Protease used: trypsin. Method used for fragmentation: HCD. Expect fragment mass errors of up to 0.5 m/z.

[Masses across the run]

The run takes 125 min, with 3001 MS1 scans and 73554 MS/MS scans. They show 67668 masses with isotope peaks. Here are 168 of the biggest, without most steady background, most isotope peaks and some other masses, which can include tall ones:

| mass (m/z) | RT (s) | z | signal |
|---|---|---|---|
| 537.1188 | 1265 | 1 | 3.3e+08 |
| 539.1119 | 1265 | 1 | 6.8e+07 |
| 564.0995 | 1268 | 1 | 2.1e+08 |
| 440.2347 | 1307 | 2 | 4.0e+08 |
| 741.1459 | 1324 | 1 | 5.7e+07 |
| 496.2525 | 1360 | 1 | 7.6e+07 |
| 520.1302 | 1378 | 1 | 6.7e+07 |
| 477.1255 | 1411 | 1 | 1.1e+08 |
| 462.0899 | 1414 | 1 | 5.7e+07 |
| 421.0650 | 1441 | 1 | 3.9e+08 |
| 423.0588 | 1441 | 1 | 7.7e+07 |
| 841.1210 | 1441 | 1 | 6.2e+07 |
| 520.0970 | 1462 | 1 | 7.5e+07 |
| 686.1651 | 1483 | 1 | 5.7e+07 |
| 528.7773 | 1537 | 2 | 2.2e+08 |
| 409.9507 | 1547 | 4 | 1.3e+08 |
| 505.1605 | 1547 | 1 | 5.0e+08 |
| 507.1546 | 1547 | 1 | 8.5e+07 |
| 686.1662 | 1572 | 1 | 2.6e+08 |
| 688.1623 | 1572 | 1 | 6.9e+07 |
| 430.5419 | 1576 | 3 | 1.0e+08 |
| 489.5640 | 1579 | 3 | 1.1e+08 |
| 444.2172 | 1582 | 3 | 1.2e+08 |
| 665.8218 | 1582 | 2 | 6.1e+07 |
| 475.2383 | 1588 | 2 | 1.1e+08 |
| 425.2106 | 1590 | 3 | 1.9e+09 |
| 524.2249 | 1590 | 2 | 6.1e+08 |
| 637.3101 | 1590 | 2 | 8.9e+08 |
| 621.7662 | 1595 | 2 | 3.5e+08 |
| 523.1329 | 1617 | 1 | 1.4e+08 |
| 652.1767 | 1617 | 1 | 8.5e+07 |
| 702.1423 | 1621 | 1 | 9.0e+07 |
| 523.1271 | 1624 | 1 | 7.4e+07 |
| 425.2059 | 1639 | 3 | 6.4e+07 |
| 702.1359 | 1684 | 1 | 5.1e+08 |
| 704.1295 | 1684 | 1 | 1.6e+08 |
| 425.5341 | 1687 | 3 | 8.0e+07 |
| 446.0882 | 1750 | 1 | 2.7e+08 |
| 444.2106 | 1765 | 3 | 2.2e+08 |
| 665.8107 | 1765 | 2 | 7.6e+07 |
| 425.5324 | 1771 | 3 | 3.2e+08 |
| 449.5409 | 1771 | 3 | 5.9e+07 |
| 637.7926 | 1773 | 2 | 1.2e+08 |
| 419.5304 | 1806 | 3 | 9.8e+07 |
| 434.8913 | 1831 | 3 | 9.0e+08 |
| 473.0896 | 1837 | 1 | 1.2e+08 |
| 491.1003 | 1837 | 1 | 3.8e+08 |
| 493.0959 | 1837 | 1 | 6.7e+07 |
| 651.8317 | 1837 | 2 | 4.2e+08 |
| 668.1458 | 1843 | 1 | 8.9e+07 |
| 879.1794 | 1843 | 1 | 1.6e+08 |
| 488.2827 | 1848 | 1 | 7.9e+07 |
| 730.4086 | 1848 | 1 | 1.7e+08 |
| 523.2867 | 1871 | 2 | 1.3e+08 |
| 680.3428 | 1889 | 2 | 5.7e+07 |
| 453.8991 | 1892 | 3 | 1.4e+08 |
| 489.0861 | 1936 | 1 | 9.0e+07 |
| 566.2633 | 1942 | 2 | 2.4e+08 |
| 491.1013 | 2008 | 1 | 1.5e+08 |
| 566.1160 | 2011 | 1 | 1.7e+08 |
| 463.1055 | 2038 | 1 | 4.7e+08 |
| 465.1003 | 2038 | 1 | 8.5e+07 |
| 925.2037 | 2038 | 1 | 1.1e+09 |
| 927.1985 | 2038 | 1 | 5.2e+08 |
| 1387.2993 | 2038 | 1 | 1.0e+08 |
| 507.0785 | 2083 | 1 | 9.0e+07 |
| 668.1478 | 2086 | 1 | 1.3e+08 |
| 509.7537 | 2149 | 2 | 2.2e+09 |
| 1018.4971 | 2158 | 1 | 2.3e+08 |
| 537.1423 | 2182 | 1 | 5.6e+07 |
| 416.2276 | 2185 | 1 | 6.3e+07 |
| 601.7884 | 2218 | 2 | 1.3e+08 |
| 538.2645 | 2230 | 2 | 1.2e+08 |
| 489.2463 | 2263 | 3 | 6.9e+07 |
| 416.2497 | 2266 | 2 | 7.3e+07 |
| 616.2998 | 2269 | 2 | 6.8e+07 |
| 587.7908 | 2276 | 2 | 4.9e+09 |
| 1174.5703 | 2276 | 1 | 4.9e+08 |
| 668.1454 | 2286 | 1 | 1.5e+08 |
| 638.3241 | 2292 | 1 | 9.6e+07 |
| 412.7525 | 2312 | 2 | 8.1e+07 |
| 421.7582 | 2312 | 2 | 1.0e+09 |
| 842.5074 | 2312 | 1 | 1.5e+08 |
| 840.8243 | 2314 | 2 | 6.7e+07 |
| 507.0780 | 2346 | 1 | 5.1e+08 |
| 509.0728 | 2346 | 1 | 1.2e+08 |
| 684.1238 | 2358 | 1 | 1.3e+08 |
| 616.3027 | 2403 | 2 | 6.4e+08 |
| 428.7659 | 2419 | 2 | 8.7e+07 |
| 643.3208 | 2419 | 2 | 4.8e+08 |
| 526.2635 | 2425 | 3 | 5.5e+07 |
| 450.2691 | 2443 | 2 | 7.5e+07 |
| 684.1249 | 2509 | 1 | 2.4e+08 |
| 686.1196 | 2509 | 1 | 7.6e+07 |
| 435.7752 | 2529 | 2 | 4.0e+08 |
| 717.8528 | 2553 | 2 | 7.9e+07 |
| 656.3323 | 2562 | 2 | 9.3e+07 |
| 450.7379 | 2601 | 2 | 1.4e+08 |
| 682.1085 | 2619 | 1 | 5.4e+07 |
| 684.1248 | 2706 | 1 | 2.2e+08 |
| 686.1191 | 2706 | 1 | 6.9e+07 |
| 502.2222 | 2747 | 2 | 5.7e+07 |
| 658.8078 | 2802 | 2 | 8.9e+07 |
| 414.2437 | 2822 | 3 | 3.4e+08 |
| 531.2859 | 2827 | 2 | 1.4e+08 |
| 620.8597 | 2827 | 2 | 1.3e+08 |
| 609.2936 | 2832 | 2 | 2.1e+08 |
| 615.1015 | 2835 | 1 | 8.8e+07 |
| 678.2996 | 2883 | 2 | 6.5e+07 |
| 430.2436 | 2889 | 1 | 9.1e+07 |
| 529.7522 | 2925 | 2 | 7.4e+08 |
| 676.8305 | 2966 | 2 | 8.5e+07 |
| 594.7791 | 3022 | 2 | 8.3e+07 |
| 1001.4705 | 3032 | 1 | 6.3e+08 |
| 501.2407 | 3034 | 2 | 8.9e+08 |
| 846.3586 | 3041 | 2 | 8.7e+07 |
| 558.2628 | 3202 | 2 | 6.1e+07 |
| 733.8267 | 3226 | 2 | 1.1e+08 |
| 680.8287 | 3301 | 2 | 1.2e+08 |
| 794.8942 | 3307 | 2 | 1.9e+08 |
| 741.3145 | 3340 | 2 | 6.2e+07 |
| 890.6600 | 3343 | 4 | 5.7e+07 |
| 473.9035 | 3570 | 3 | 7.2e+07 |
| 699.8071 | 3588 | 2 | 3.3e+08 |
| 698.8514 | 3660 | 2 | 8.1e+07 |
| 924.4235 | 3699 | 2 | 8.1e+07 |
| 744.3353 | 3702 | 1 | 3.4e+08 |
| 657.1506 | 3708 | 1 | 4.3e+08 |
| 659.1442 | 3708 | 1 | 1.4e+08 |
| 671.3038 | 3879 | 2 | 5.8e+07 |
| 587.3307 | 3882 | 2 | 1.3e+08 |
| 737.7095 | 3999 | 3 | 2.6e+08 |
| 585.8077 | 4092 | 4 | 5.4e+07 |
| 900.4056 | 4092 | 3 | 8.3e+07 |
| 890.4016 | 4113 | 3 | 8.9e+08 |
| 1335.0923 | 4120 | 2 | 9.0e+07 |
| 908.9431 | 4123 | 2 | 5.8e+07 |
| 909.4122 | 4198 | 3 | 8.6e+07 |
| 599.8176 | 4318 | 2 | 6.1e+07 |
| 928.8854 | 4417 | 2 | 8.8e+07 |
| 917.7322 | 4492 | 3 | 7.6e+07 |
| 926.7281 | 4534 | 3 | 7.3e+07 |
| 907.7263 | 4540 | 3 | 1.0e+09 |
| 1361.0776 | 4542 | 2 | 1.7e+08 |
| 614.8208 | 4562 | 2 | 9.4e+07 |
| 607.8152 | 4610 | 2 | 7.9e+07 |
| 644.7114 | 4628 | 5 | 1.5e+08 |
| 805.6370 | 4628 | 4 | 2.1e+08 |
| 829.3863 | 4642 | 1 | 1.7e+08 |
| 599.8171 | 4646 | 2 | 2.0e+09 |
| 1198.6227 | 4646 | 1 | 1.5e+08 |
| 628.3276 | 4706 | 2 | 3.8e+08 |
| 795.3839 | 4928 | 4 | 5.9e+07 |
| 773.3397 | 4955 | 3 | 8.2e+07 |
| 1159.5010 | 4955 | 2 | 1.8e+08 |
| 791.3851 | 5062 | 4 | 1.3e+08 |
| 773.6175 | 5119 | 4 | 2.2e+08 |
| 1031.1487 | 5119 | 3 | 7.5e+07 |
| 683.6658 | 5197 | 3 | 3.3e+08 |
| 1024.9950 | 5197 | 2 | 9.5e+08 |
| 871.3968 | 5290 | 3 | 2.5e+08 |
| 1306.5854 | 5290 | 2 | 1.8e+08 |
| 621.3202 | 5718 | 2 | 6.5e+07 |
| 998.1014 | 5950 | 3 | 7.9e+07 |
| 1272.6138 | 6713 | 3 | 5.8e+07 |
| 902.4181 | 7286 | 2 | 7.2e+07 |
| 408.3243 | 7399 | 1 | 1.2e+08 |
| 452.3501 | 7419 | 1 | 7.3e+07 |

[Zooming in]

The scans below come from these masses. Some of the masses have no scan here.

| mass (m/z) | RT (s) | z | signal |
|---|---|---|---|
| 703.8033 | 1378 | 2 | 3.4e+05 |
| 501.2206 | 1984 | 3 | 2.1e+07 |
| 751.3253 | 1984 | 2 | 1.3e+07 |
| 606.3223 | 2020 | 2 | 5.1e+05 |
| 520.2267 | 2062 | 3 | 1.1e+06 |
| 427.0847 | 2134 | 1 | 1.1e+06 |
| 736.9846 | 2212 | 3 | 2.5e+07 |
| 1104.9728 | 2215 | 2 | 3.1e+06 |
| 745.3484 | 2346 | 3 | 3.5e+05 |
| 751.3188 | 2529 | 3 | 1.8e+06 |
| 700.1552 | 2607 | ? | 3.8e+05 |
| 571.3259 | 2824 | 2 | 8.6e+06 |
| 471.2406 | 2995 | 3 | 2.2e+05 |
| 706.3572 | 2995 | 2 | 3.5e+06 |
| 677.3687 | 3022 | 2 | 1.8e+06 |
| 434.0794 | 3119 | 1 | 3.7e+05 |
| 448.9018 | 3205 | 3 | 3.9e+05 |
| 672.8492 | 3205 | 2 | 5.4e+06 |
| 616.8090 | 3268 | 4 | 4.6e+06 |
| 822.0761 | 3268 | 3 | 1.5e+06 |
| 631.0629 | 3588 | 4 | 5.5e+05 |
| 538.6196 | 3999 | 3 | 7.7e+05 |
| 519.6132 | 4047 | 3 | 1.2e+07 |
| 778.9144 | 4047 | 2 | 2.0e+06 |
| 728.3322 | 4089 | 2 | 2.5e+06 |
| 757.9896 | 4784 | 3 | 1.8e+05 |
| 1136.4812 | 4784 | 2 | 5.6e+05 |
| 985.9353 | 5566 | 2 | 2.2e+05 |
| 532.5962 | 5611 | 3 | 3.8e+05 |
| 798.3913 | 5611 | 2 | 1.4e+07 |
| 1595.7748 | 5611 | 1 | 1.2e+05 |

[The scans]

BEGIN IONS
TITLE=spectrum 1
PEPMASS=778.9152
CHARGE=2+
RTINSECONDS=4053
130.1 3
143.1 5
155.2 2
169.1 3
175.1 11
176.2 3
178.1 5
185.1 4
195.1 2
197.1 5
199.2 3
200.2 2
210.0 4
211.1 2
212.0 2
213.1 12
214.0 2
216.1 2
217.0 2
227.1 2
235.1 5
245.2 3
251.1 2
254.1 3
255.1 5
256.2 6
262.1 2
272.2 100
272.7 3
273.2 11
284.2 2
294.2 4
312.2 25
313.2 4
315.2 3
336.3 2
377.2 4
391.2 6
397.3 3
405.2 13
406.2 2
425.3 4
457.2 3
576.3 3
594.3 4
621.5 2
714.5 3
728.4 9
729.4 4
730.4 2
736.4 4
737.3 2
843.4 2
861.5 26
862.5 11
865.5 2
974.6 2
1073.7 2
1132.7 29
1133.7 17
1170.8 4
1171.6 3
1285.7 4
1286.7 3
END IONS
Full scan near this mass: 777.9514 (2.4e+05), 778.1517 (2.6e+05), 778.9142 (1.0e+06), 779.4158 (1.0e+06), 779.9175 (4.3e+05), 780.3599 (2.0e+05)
Peak annotations: y(1) = 175.1, y(2) = 272.2, y(6) = 728.4, y(7) = 865.5, y(10) = 1132.7, b(2) = 213.1, b(3) = 312.2, b(4) = 425.3, b(10) = 1073.7, b(11) = 1170.8, b(12) = 1285.7, y(2)-18 = 254.1, y(2)-17 = 255.1, b(2)-18 = 195.1, b(3)-18 = 294.2, a(2) = 185.1, a(3) = 284.2, a(4) = 397.3, y(6) isotope = 729.4, y(10) isotope = 1133.7, b(11) isotope = 1171.6, b(12) isotope = 1286.7
ID: DPVIPGIHPFPDPR
Conf.: almost certain, 99%

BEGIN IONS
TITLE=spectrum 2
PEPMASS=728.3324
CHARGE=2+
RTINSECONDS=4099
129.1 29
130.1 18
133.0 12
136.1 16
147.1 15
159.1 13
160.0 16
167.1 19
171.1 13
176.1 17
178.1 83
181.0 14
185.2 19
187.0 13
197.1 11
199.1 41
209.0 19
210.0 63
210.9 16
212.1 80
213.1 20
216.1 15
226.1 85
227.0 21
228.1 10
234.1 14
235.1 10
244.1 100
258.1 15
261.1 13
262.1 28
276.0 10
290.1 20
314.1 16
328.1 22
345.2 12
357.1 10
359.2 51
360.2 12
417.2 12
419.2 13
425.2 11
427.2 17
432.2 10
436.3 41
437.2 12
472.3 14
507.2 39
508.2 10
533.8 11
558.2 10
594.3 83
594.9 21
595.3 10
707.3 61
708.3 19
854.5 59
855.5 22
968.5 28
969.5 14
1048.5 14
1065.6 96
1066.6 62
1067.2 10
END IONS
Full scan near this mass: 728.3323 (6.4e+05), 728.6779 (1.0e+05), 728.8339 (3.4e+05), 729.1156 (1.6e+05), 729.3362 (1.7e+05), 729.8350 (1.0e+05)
Peak annotations: y(1) = 147.1, y(2) = 276.0, y(3) = 436.3, y(4) = 507.2, y(5) = 594.3, y(6) = 707.3, y(7) = 854.5, y(8) = 968.5, y(9) = 1065.6, b(2) = 244.1, y(1)-18 = 129.1, y(2)-18 = 258.1, y(9)-17 = 1048.5, b(2)-18 = 226.1, a(2) = 216.1, y(3) isotope = 437.2, y(4) isotope = 508.2, y(6) isotope = 708.3, y(7) isotope = 855.5, y(8) isotope = 969.5, y(9) isotope = 1066.6
ID: ENFPNFLSAC[Carbamidomethyl]EK
Conf.: almost certain, 99%

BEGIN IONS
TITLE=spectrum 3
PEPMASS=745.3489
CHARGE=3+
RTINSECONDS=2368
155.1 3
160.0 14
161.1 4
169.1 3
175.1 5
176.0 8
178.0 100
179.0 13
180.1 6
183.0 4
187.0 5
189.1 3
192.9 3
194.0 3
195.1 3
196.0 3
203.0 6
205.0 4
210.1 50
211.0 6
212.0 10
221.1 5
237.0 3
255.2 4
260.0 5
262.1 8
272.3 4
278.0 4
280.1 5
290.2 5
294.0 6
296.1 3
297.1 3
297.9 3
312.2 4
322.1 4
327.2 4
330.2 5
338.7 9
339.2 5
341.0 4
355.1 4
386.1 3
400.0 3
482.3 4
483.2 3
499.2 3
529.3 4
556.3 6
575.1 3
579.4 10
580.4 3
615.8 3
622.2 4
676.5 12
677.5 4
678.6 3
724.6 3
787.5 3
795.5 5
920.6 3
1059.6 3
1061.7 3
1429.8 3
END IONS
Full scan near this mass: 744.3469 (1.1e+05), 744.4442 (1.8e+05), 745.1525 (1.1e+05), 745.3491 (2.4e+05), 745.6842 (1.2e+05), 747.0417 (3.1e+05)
Peak annotations: y(1) = 175.1, y(2) = 272.3, y(4) = 482.3, y(5) = 579.4, y(5)^2 = 290.2, y(6) = 676.5, y(6)^2 = 338.7, y(8) = 920.6, b(5) = 556.3, b(6)^2 = 327.2, b(8) = 795.5, b(10)^2 = 499.2, y(2)-17 = 255.2, y(7)-18 = 787.5, y(5) isotope = 580.4, y(6) isotope = 677.5
ID: VRGDQPAASDSDDDEPPPLPR
Conf.: almost certain, 99%

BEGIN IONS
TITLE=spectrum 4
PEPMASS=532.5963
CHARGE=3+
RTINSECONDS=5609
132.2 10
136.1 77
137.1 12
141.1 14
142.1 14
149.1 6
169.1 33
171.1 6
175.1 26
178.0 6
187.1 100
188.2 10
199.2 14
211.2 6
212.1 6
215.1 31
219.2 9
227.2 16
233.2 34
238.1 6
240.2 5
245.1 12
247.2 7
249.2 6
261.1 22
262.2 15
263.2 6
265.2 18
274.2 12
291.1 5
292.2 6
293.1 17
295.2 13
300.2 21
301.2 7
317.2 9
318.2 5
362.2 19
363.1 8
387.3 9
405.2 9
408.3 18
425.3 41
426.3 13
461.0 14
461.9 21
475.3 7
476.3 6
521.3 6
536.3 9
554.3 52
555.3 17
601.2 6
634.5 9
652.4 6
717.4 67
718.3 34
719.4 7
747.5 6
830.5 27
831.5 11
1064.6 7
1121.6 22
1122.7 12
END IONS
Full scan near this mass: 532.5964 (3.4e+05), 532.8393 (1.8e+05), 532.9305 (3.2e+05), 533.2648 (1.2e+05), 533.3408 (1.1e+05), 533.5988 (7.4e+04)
Peak annotations: y(1) = 175.1, y(2) = 262.2, y(3) = 425.3, y(4) = 554.3, y(5) = 717.4, y(6) = 830.5, y(8) = 1064.6, y(9) = 1121.6, b(2) = 215.1, b(3) = 362.2, b(4) = 475.3, y(2)-17 = 245.1, y(3)-17 = 408.3, y(4)-18 = 536.3, a(2) = 187.1, Y immonium = 136.1, y(3) isotope = 426.3, y(4) isotope = 555.3, y(5) isotope = 718.3, y(6) isotope = 831.5, y(9) isotope = 1122.7
ID: DVFLGSFLYEYSR
Conf.: almost certain, 99%

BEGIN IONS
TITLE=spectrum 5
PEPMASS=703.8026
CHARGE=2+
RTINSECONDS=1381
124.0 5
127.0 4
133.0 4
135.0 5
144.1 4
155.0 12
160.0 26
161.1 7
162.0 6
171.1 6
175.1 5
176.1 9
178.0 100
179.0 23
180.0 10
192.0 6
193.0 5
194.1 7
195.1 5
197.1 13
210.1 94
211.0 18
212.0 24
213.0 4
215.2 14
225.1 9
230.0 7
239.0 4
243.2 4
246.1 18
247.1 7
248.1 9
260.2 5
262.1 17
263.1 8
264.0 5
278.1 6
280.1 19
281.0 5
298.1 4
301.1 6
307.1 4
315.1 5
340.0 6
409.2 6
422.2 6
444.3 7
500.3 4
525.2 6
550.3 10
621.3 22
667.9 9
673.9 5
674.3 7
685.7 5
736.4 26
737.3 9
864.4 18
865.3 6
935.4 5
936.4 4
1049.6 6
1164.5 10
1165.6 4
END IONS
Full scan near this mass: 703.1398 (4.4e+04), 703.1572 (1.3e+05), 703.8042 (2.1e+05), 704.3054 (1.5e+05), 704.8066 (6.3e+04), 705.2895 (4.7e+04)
Peak annotations: y(1) = 175.1, y(2) = 262.1, y(3) = 422.2, y(4) = 550.3, y(5) = 621.3, y(6) = 736.4, y(7) = 864.4, y(8) = 935.4, y(9) = 1049.6, y(10) = 1164.5, b(2) = 243.2, b(2)-18 = 225.1, a(2) = 215.2, a(4) = 444.3, y(6) isotope = 737.3, y(7) isotope = 865.3, y(10) isotope = 1165.6
ID: ELDNAQDAQC[Carbamidomethyl]SR
Conf.: almost certain, 99%

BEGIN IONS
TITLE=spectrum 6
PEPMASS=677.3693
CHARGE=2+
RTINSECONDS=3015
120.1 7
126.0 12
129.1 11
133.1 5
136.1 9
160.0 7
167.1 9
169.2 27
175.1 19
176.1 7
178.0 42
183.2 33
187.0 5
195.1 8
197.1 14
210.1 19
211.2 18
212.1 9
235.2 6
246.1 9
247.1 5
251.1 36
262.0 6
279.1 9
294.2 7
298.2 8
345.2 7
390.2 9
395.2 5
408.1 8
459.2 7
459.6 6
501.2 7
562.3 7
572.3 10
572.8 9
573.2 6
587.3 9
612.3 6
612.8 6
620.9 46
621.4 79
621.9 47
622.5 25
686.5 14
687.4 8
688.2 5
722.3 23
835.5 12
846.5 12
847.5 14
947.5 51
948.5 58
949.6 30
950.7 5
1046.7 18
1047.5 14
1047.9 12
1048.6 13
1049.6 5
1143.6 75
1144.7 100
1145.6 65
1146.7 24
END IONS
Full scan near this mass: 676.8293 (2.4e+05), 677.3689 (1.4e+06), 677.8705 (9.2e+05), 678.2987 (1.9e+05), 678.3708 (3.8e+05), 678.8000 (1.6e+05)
Peak annotations: y(1) = 175.1, y(3) = 345.2, y(4) = 459.2, y(5) = 587.3, y(6) = 686.5, y(7) = 846.5, y(8) = 947.5, y(9) = 1046.7, y(10) = 1143.6, y(10)^2 = 572.3, y(11)^2 = 620.9, b(2) = 211.2, a(2) = 183.2, y(6) isotope = 687.4, y(9) isotope = 1047.5
ID: IPPVTC[Carbamidomethyl]VQNGLR
Conf.: almost certain, 99%

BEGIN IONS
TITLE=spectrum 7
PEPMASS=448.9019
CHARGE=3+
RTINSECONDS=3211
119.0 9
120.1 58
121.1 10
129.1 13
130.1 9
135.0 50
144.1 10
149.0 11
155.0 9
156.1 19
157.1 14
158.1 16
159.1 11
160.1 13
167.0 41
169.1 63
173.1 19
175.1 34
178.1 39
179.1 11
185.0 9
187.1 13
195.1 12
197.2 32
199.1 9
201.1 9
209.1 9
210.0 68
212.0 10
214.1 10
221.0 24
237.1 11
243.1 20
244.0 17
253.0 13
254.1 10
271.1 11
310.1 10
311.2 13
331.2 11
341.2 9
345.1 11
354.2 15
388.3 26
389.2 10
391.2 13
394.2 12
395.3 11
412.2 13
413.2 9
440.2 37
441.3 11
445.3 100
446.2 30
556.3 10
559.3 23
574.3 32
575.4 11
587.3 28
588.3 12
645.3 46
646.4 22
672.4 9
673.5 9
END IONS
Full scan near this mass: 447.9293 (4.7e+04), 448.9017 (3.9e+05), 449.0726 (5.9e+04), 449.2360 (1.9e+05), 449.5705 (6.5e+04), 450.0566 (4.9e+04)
Peak annotations: y(1) = 175.1, y(3) = 331.2, y(4) = 388.3, y(5) = 445.3, y(6) = 574.3, y(7) = 645.3, b(2) = 197.2, b(4) = 311.2, b(5) = 440.2, b(6) = 587.3, y(1)-17 = 158.1, y(6)-18 = 556.3, a(2) = 169.1, a(6) = 559.3, F immonium = 120.1, y(4) isotope = 389.2, b(5) isotope = 441.3, y(5) isotope = 446.2, y(6) isotope = 575.4, b(6) isotope = 588.3, y(7) isotope = 646.4
ID: PVGGEFLAEGGGVR
Conf.: almost certain, 99%

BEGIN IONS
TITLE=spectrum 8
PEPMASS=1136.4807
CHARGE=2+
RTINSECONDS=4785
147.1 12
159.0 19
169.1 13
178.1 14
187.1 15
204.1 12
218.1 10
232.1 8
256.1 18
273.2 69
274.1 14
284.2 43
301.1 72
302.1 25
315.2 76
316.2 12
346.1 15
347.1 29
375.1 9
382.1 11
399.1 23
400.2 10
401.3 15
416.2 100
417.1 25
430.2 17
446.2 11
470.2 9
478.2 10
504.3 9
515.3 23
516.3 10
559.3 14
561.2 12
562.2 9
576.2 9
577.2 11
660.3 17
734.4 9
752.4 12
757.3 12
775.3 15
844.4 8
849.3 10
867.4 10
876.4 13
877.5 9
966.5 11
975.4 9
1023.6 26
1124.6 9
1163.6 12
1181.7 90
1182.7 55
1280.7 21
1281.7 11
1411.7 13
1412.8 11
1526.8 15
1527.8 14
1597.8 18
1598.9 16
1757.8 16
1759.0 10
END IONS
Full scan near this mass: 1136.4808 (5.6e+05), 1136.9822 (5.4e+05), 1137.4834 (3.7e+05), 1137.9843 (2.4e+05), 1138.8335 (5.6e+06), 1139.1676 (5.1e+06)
Peak annotations: y(1) = 147.1, y(2) = 218.1, y(3) = 315.2, y(4) = 430.2, y(5) = 559.3, y(6) = 660.3, y(7) = 775.3, y(8) = 876.4, y(9) = 1023.6, y(10) = 1124.6, y(11) = 1181.7, y(12) = 1280.7, y(13) = 1411.7, y(14) = 1526.8, y(15) = 1597.8, y(16) = 1757.8, b(2) = 301.1, b(3) = 416.2, b(4) = 515.3, y(11)-18 = 1163.6, b(2)-17 = 284.2, b(3)-17 = 399.1, b(7)-17 = 844.4, b(8)-17 = 975.4, a(2) = 273.2, W immonium = 159.0, b(3) isotope = 417.1, b(4) isotope = 516.3, y(8) isotope = 877.5, y(11) isotope = 1182.7, y(12) isotope = 1281.7, y(13) isotope = 1412.8, y(14) isotope = 1527.8, y(15) isotope = 1598.9, y(16) isotope = 1759.0
ID: NWDVC[Carbamidomethyl]ADMVGTFTDTEDPAK
Conf.: almost certain, 99%

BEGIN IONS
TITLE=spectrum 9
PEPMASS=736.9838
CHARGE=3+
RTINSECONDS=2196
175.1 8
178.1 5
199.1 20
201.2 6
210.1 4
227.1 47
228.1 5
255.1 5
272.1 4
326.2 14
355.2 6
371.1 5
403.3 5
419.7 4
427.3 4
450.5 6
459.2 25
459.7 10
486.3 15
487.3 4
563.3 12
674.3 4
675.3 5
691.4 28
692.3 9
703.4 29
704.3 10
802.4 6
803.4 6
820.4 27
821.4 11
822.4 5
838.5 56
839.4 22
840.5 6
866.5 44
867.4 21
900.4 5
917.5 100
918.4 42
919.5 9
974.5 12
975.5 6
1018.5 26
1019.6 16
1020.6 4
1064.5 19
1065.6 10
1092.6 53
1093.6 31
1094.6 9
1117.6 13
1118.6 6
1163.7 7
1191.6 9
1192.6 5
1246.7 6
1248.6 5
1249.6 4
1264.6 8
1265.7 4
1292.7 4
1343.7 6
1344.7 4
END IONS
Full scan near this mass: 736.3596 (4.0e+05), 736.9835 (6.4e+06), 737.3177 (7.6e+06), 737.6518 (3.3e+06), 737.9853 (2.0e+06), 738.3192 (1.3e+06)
Peak annotations: y(1) = 175.1, y(3) = 403.3, y(4) = 563.3, y(5) = 691.4, y(6) = 820.4, y(7) = 917.5, y(7)^2 = 459.2, y(8) = 1018.5, y(9) = 1117.6, y(10) = 1246.7, y(11) = 1343.7, b(3) = 371.1, b(4) = 486.3, b(6) = 703.4, b(7) = 866.5, b(9) = 1092.6, b(10) = 1191.6, b(11) = 1292.7, y(5)-17 = 674.3, y(6)-18 = 802.4, y(6)-17 = 803.4, y(7)-17 = 900.4, b(2)-17 = 255.1, a(7) = 838.5, a(9) = 1064.5, b(4) isotope = 487.3, y(5) isotope = 692.3, b(6) isotope = 704.3, y(6) isotope = 821.4, b(7) isotope = 867.4, y(7) isotope = 918.4, y(8) isotope = 1019.6, b(9) isotope = 1093.6, y(9) isotope = 1118.6, b(10) isotope = 1192.6, y(11) isotope = 1344.7
ID: DRVDC[Carbamidomethyl]GYPEVTPEQC[Carbamidomethyl]NNR
Conf.: almost certain, 99%

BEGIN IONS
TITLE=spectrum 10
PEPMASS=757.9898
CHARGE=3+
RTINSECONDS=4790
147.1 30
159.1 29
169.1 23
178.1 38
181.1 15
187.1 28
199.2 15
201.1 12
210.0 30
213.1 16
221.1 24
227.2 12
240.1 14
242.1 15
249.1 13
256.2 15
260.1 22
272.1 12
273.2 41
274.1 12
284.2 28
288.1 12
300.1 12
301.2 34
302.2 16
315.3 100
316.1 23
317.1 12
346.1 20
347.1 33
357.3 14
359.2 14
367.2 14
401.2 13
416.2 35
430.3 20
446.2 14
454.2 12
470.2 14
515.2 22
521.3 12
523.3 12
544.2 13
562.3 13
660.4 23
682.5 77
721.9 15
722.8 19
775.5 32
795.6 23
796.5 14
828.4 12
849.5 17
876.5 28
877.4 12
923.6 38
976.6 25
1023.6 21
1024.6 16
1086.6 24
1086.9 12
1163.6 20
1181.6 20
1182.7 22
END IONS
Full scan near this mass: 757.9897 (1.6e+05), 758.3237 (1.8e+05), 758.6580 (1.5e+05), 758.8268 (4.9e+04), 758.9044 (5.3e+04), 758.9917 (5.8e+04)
The same neutral mass as scan 8, in a different charge state and at about the same time. The peaks in common include scan 8's y(1), y(3), y(4), y(6), y(7), y(8), y(9) and y(11).
Peak annotations: y(1) = 147.1, y(3) = 315.3, y(4) = 430.3, y(6) = 660.4, y(7) = 775.5, y(8) = 876.5, y(9) = 1023.6, y(11) = 1181.6, b(2) = 301.2, b(3) = 416.2, b(4) = 515.2, y(11)-18 = 1163.6, b(2)-17 = 284.2, a(2) = 273.2, W immonium = 159.1, y(8) isotope = 877.4, y(9) isotope = 1024.6
ID: NWDVC[Carbamidomethyl]ADMVGTFTDTEDPAK
Conf.: almost certain, 99%

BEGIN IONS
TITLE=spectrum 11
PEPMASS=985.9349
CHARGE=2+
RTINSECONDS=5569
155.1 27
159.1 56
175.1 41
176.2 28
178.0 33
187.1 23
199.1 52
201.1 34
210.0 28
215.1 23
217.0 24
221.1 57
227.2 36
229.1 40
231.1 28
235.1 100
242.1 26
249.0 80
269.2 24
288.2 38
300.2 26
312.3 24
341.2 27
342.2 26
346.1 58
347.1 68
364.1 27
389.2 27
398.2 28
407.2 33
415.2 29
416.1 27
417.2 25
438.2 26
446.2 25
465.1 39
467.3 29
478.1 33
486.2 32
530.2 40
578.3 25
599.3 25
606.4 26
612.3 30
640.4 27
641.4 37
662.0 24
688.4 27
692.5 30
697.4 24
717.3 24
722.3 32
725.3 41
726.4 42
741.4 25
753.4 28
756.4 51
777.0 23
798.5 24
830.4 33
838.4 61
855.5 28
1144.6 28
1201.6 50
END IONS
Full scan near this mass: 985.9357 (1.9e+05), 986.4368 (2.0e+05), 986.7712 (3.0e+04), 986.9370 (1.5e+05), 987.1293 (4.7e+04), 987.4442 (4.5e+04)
Peak annotations: y(2) = 235.1, b(2) = 227.2, b(3) = 341.2, b(5) = 641.4, b(6) = 756.4, b(7) = 855.5, b(10) = 1201.6, y(7)-17 = 753.4, b(4)-17 = 438.2, b(7)-17 = 838.4, a(2) = 199.1, W immonium = 159.1
ID: LLNNWDVC[Carbamidomethyl]ADMVGTFTD
Conf.: highly likely, 90%

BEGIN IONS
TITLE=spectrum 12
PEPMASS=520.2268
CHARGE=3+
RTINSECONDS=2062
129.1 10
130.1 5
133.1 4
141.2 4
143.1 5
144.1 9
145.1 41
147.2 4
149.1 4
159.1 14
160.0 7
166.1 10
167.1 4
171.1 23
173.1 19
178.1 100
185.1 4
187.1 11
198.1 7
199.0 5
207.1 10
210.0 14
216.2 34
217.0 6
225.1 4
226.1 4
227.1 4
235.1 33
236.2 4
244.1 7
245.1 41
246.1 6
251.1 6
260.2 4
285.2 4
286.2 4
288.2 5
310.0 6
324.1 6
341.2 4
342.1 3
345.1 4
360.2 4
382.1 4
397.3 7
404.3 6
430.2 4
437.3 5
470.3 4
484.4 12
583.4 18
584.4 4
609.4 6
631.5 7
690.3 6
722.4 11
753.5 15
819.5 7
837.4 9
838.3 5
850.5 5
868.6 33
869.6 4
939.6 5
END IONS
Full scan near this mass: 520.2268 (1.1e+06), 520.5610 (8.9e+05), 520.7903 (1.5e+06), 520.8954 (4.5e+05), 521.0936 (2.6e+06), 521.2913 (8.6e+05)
Peak annotations: y(2) = 245.1, y(3) = 360.2, b(1) = 145.1, b(2) = 244.1, b(3) = 341.2, b(3)^2 = 171.1, b(2)-18 = 226.1, a(2) = 216.2
ID: [Carbamidomethyl]-SVPHFSDEDKDPE
Conf.: about even, 40%
Competing matches: something else (about even, 60%)

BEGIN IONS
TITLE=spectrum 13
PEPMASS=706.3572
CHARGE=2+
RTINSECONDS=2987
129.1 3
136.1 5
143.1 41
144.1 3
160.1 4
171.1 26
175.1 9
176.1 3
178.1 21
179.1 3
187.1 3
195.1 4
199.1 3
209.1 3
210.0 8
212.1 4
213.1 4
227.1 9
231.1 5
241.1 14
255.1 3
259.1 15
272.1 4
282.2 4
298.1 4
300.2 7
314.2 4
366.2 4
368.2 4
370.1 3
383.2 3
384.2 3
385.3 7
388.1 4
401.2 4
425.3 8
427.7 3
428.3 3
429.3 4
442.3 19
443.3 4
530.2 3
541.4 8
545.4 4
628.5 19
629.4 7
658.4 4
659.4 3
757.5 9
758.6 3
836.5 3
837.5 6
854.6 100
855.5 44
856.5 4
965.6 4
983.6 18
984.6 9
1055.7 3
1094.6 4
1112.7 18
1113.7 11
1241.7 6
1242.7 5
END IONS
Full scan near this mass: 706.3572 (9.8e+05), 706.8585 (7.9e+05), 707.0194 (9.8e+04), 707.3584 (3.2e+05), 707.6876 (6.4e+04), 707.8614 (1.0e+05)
Peak annotations: y(1) = 175.1, y(3) = 385.3, y(4) = 442.3, y(5) = 541.4, y(6) = 628.5, y(7) = 757.5, y(8) = 854.6, y(9) = 983.6, y(10) = 1112.7, y(11) = 1241.7, b(2) = 171.1, b(3) = 300.2, b(4) = 429.3, y(3)-17 = 368.2, y(4)-17 = 425.3, y(8)-18 = 836.5, y(8)-17 = 837.5, y(9)-18 = 965.6, y(10)-18 = 1094.6, b(3)-18 = 282.2, a(2) = 143.1, a(3) = 272.1, a(4) = 401.2, a(5) = 530.2, y(4) isotope = 443.3, y(6) isotope = 629.4, y(7) isotope = 758.6, y(8) isotope = 855.5, y(9) isotope = 984.6, y(10) isotope = 1113.7, y(11) isotope = 1242.7
ID: GLEEEPESVGPLR
Conf.: almost certain, 99%

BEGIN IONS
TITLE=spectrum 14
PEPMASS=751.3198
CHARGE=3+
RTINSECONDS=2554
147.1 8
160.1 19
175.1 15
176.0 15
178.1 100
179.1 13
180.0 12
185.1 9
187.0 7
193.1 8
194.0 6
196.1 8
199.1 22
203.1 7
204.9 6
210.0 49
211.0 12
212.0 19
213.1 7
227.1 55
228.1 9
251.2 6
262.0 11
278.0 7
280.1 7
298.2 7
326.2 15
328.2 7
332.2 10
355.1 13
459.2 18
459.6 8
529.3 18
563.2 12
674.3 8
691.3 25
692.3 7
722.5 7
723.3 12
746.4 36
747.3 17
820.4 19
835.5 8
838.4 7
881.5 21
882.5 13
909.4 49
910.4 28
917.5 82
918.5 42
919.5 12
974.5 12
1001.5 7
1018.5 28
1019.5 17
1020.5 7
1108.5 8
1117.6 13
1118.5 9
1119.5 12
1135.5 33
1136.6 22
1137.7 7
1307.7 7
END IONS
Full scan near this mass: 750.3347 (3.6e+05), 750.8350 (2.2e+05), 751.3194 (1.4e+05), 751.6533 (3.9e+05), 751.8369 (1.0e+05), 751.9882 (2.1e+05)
Relative to scan 9, the neutral mass is about 43.01 Da heavier. Shared peaks include scan 9's y(1), y(4), y(5), y(6), y(7), y(7)^2, y(8) and y(9). Moved by the same mass: that scan's b(4) to 529.3, b(6) to 746.4, b(7) to 909.4, b(9) to 1135.5.
Peak annotations: y(1) = 175.1, y(4) = 563.2, y(5) = 691.3, y(6) = 820.4, y(7) = 917.5, y(7)^2 = 459.2, y(8) = 1018.5, y(9) = 1117.6, b(4) = 529.3, b(6) = 746.4, b(7) = 909.4, b(9) = 1135.5, y(5)-17 = 674.3, y(8)-17 = 1001.5, b(2)-17 = 298.2, y(5) isotope = 692.3, b(6) isotope = 747.3, b(7) isotope = 910.4, y(7) isotope = 918.5, y(8) isotope = 1019.5, y(9) isotope = 1118.5, b(9) isotope = 1136.6
ID: [Carbamyl]-DRVDC[Carbamidomethyl]GYPEVTPEQC[Carbamidomethyl]NNR
Conf.: more likely than not, 75%
Competing matches: something else (less likely, 25%)

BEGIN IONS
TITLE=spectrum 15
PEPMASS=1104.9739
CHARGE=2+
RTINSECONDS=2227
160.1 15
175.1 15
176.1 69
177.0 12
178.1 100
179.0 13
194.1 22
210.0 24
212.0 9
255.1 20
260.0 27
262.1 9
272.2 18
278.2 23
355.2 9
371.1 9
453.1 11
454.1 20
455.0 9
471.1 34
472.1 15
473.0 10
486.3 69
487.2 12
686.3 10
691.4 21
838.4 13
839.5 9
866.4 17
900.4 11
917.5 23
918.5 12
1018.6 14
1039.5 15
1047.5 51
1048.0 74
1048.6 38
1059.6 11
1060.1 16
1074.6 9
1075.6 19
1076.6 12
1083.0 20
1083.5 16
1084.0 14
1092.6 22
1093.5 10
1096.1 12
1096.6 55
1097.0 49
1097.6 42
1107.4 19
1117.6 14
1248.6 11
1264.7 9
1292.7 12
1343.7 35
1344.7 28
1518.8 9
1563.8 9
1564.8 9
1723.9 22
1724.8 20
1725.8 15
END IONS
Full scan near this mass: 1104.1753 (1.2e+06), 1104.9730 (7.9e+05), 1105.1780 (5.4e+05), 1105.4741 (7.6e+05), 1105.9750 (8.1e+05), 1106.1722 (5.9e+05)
The same neutral mass as scan 9, in a different charge state. The peaks in common include that scan's b(9), b(11), y(1), y(5), y(7), y(8), y(9) and y(11).
Peak annotations: y(1) = 175.1, y(5) = 691.4, y(7) = 917.5, y(8) = 1018.6, y(9) = 1117.6, y(11) = 1343.7, y(13) = 1563.8, y(14) = 1723.9, y(17)^2 = 1047.5, b(2) = 272.2, b(4) = 486.3, b(7) = 866.4, b(9) = 1092.6, b(11) = 1292.7, b(13) = 1518.8, y(7)-17 = 900.4, b(2)-17 = 255.1, b(6)-17 = 686.3, b(9)-18 = 1074.6, a(7) = 838.4, prec-18^2 = 1096.1, b(4) isotope = 487.2, y(7) isotope = 918.5, b(9) isotope = 1093.5, y(11) isotope = 1344.7, y(13) isotope = 1564.8, y(14) isotope = 1724.8
ID: DRVDC[Carbamidomethyl]GYPEVTPEQC[Carbamidomethyl]NNR
Conf.: almost certain, 99%

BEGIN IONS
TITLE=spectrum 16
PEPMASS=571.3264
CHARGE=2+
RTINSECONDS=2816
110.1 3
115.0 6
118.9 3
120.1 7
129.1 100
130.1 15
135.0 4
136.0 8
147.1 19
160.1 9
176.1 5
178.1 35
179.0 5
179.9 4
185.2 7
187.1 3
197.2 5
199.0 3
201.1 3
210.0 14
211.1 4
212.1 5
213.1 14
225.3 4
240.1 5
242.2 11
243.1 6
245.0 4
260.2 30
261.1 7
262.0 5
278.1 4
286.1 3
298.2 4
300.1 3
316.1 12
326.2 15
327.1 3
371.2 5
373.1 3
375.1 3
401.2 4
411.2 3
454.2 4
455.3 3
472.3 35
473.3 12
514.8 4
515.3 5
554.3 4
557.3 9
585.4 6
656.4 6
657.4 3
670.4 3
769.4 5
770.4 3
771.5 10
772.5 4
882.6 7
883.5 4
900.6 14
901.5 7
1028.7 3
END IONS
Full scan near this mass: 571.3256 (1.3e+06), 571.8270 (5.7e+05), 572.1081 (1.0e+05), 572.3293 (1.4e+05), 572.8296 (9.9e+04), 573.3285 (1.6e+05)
Peak annotations: y(1) = 147.1, y(2) = 260.2, y(4) = 472.3, y(5) = 585.4, y(6) = 656.4, y(7) = 771.5, y(8) = 900.6, y(9) = 1028.7, y(9)^2 = 514.8, b(2) = 242.2, b(3) = 371.2, b(5) = 557.3, b(6) = 670.4, y(1)-18 = 129.1, y(4)-18 = 454.2, b(2)-17 = 225.3, y(4) isotope = 473.3, y(6) isotope = 657.4, y(7) isotope = 772.5, y(8) isotope = 901.5
ID: LKEDALPDLK
Conf.: almost certain, 99%

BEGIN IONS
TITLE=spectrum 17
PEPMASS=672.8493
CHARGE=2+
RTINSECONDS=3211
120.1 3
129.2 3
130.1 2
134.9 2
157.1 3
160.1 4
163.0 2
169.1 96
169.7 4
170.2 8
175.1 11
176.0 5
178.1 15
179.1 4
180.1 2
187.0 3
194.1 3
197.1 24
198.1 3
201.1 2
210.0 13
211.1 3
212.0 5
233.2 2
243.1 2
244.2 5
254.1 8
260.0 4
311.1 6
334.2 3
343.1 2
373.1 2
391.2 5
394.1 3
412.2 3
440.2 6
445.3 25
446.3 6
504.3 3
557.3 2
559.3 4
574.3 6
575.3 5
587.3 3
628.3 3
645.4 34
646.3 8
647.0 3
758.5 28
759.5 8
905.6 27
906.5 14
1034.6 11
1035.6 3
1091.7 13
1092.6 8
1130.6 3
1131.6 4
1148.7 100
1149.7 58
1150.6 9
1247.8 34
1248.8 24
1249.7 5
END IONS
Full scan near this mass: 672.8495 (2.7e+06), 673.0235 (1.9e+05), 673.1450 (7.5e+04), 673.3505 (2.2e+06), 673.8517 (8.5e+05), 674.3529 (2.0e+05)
The same neutral mass as scan 7, in a different charge state and at about the same time. The peaks in common include that scan's b(2), b(4), b(5), b(6), y(1), y(5), y(6) and y(7).
Peak annotations: y(1) = 175.1, y(5) = 445.3, y(6) = 574.3, y(7) = 645.4, y(8) = 758.5, y(9) = 905.6, y(10) = 1034.6, y(11) = 1091.7, y(12) = 1148.7, y(13) = 1247.8, b(2) = 197.1, b(3) = 254.1, b(4) = 311.1, b(5) = 440.2, b(6) = 587.3, y(1)-18 = 157.1, y(6)-17 = 557.3, y(7)-17 = 628.3, y(12)-18 = 1130.6, y(12)-17 = 1131.6, a(2) = 169.1, a(5) = 412.2, a(6) = 559.3, F immonium = 120.1, y(5) isotope = 446.3, y(7) isotope = 646.3, y(8) isotope = 759.5, y(9) isotope = 906.5, y(10) isotope = 1035.6, y(11) isotope = 1092.6, y(12) isotope = 1149.7, y(13) isotope = 1248.8
ID: PVGGEFLAEGGGVR
Conf.: almost certain, 99%

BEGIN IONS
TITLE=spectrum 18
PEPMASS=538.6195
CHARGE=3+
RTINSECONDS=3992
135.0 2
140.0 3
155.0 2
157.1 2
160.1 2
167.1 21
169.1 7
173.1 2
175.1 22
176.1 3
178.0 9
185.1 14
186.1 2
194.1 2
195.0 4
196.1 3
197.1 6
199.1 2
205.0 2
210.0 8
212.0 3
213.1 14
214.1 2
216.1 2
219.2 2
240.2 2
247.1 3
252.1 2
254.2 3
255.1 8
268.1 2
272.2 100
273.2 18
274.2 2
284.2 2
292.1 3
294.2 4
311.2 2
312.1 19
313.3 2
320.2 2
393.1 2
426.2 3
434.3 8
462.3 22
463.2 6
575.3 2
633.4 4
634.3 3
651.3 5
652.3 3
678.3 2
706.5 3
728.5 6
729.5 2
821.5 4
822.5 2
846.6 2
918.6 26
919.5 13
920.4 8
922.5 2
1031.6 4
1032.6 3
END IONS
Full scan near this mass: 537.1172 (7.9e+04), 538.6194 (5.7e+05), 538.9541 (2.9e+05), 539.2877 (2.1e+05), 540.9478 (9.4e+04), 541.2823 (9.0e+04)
Compared with scan 1, the neutral mass is about 57.02 Da heavier. The peaks in common include scan 1's b(2), b(3), y(1), y(2) and y(6). Moved by the same mass: scan 1's y(7) to 922.5.
Peak annotations: y(1) = 175.1, y(2) = 272.2, y(3)^2 = 194.1, y(6) = 728.5, y(7) = 922.5, b(2) = 213.1, b(3) = 312.1, y(1)-18 = 157.1, y(2)-18 = 254.2, y(2)-17 = 255.1, b(2)-18 = 195.0, b(3)-18 = 294.2, a(2) = 185.1, a(3) = 284.2, y(6) isotope = 729.5
ID: DPVIPGIH[Carbamidomethyl]PFPDPR
Conf.: more likely than not, 70%
Competing matches: something else (less likely, 30%)

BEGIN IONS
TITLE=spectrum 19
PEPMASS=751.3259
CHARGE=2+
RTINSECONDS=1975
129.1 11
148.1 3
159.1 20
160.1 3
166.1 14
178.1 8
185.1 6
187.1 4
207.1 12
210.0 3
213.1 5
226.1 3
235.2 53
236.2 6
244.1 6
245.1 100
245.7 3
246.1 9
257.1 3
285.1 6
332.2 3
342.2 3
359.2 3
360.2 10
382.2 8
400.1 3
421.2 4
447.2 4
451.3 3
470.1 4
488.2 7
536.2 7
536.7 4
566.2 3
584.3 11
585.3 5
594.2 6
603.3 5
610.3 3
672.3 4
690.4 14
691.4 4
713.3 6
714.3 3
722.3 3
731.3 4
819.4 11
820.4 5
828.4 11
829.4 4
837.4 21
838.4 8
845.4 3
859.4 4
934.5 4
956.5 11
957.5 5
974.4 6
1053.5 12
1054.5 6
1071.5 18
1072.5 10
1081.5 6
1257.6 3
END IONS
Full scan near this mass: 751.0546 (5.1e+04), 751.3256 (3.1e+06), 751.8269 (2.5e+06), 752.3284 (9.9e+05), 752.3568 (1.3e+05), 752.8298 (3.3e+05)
Peak annotations: y(1) = 148.1, y(2) = 245.1, y(3) = 360.2, y(4) = 488.2, y(5) = 603.3, y(8) = 934.5, y(9) = 1081.5, b(2) = 187.1, b(4) = 421.2, b(11) = 1257.6, y(3)-18 = 342.2, y(4)-18 = 470.1, a(2) = 159.1
ID: SVPHFSDEDKDPE
Conf.: almost certain, 98%

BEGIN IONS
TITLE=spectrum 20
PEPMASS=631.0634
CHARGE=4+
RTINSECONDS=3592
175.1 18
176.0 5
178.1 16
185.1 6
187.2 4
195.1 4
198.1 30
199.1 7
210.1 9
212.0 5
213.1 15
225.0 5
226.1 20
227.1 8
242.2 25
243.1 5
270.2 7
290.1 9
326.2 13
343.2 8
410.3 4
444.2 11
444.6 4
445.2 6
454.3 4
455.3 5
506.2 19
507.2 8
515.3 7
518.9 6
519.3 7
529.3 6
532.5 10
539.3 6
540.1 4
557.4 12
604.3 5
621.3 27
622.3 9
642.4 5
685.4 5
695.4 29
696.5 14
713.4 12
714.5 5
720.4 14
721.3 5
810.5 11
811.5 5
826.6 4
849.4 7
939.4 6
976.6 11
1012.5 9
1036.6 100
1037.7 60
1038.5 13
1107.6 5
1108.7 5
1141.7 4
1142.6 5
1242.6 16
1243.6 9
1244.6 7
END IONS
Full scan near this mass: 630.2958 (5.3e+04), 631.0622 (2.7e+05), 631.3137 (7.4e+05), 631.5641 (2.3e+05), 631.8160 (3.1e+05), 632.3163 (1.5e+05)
Peak annotations: y(1) = 175.1, y(2) = 290.1, y(3)^2 = 210.1, y(4) = 506.2, y(5) = 621.3, y(6) = 720.4, y(7) = 849.4, y(8) = 1012.5, y(10) = 1242.6, b(2) = 270.2, b(5) = 642.4, b(6) = 713.4, b(7) = 826.6, y(5)-17 = 604.3, b(6)-18 = 695.4, b(19)-18^2 = 1107.6, a(2) = 242.2, y(4) isotope = 507.2, y(5) isotope = 622.3, b(6)-18 isotope = 696.5, b(6) isotope = 714.5, y(6) isotope = 721.3, y(10) isotope = 1243.6
ID: [Carbamidomethyl]-VLKEDALPDLKTEYEVDSEDR
Conf.: about even, 60%
Competing matches: VLKE[Carbamidomethyl]DALPDLKTEYEVDSEDR (less likely, 5%); something else (less likely, 35%)
The doubt is over which residue is modified.

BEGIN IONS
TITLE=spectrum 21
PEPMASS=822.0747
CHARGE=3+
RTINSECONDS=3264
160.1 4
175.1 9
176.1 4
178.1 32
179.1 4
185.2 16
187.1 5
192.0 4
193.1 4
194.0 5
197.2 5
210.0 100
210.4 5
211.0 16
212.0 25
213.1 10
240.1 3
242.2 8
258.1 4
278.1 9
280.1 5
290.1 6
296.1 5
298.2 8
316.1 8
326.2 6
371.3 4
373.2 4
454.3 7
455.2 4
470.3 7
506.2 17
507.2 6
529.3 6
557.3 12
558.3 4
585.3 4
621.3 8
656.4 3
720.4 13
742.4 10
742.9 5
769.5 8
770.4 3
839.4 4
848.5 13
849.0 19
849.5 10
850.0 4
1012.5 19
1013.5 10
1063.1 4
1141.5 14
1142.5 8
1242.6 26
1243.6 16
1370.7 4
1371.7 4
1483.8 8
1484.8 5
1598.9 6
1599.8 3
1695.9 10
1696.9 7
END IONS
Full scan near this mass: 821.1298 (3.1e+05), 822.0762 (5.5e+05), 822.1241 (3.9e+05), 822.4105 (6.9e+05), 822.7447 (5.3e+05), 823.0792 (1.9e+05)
Peak annotations: y(1) = 175.1, y(2) = 290.1, y(3)^2 = 210.0, y(4) = 506.2, y(5) = 621.3, y(6) = 720.4, y(7) = 849.5, y(8) = 1012.5, y(9) = 1141.5, y(10) = 1242.6, y(11) = 1370.7, y(12) = 1483.8, y(12)^2 = 742.4, y(14) = 1695.9, b(4) = 470.3, b(5) = 585.3, b(6) = 656.4, b(7) = 769.5, y(14)-18^2 = 839.4, a(2) = 185.2, y(14)^2 or b(8)-18 = 848.5, y(4) isotope = 507.2, b(7) isotope = 770.4, y(8) isotope = 1013.5, y(9) isotope = 1142.5, y(10) isotope = 1243.6, y(11) isotope = 1371.7, y(12) isotope = 1484.8, y(14) isotope = 1696.9
ID: VLKEDALPDLKTEYEVDSEDR
Conf.: almost certain, 99%

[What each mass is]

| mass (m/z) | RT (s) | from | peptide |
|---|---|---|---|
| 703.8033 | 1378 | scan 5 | ELDNAQDAQC[Carbamidomethyl]SR |
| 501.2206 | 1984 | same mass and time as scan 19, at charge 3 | SVPHFSDEDKDPE |
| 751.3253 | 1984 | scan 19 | SVPHFSDEDKDPE |
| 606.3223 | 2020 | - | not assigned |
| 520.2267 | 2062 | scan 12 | [Carbamidomethyl]-SVPHFSDEDKDPE (only a guess) |
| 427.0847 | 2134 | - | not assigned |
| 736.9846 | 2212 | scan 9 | DRVDC[Carbamidomethyl]GYPEVTPEQC[Carbamidomethyl]NNR |
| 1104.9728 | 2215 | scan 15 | DRVDC[Carbamidomethyl]GYPEVTPEQC[Carbamidomethyl]NNR |
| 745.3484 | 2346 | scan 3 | VRGDQPAASDSDDDEPPPLPR |
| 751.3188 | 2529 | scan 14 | [Carbamyl]-DRVDC[Carbamidomethyl]GYPEVTPEQC[Carbamidomethyl]NNR (uncertain) |
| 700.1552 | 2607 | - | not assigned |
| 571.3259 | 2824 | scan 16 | LKEDALPDLK |
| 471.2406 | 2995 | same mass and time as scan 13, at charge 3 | GLEEEPESVGPLR |
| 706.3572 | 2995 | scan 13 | GLEEEPESVGPLR |
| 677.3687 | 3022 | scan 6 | IPPVTC[Carbamidomethyl]VQNGLR |
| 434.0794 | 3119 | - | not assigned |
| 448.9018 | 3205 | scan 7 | PVGGEFLAEGGGVR |
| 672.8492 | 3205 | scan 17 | PVGGEFLAEGGGVR |
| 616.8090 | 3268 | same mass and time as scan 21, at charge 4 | VLKEDALPDLKTEYEVDSEDR |
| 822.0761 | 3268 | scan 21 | VLKEDALPDLKTEYEVDSEDR |
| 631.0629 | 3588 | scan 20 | [Carbamidomethyl]-VLKEDALPDLKTEYEVDSEDR (uncertain) |
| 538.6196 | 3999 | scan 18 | DPVIPGIH[Carbamidomethyl]PFPDPR (uncertain) |
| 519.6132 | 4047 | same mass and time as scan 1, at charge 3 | DPVIPGIHPFPDPR |
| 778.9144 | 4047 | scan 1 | DPVIPGIHPFPDPR |
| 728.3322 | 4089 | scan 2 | ENFPNFLSAC[Carbamidomethyl]EK |
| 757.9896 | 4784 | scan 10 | NWDVC[Carbamidomethyl]ADMVGTFTDTEDPAK |
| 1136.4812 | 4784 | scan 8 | NWDVC[Carbamidomethyl]ADMVGTFTDTEDPAK |
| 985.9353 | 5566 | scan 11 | LLNNWDVC[Carbamidomethyl]ADMVGTFTD |
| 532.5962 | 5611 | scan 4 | DVFLGSFLYEYSR |
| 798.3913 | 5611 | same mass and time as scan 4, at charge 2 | DVFLGSFLYEYSR |
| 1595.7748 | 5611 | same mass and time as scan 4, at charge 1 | DVFLGSFLYEYSR |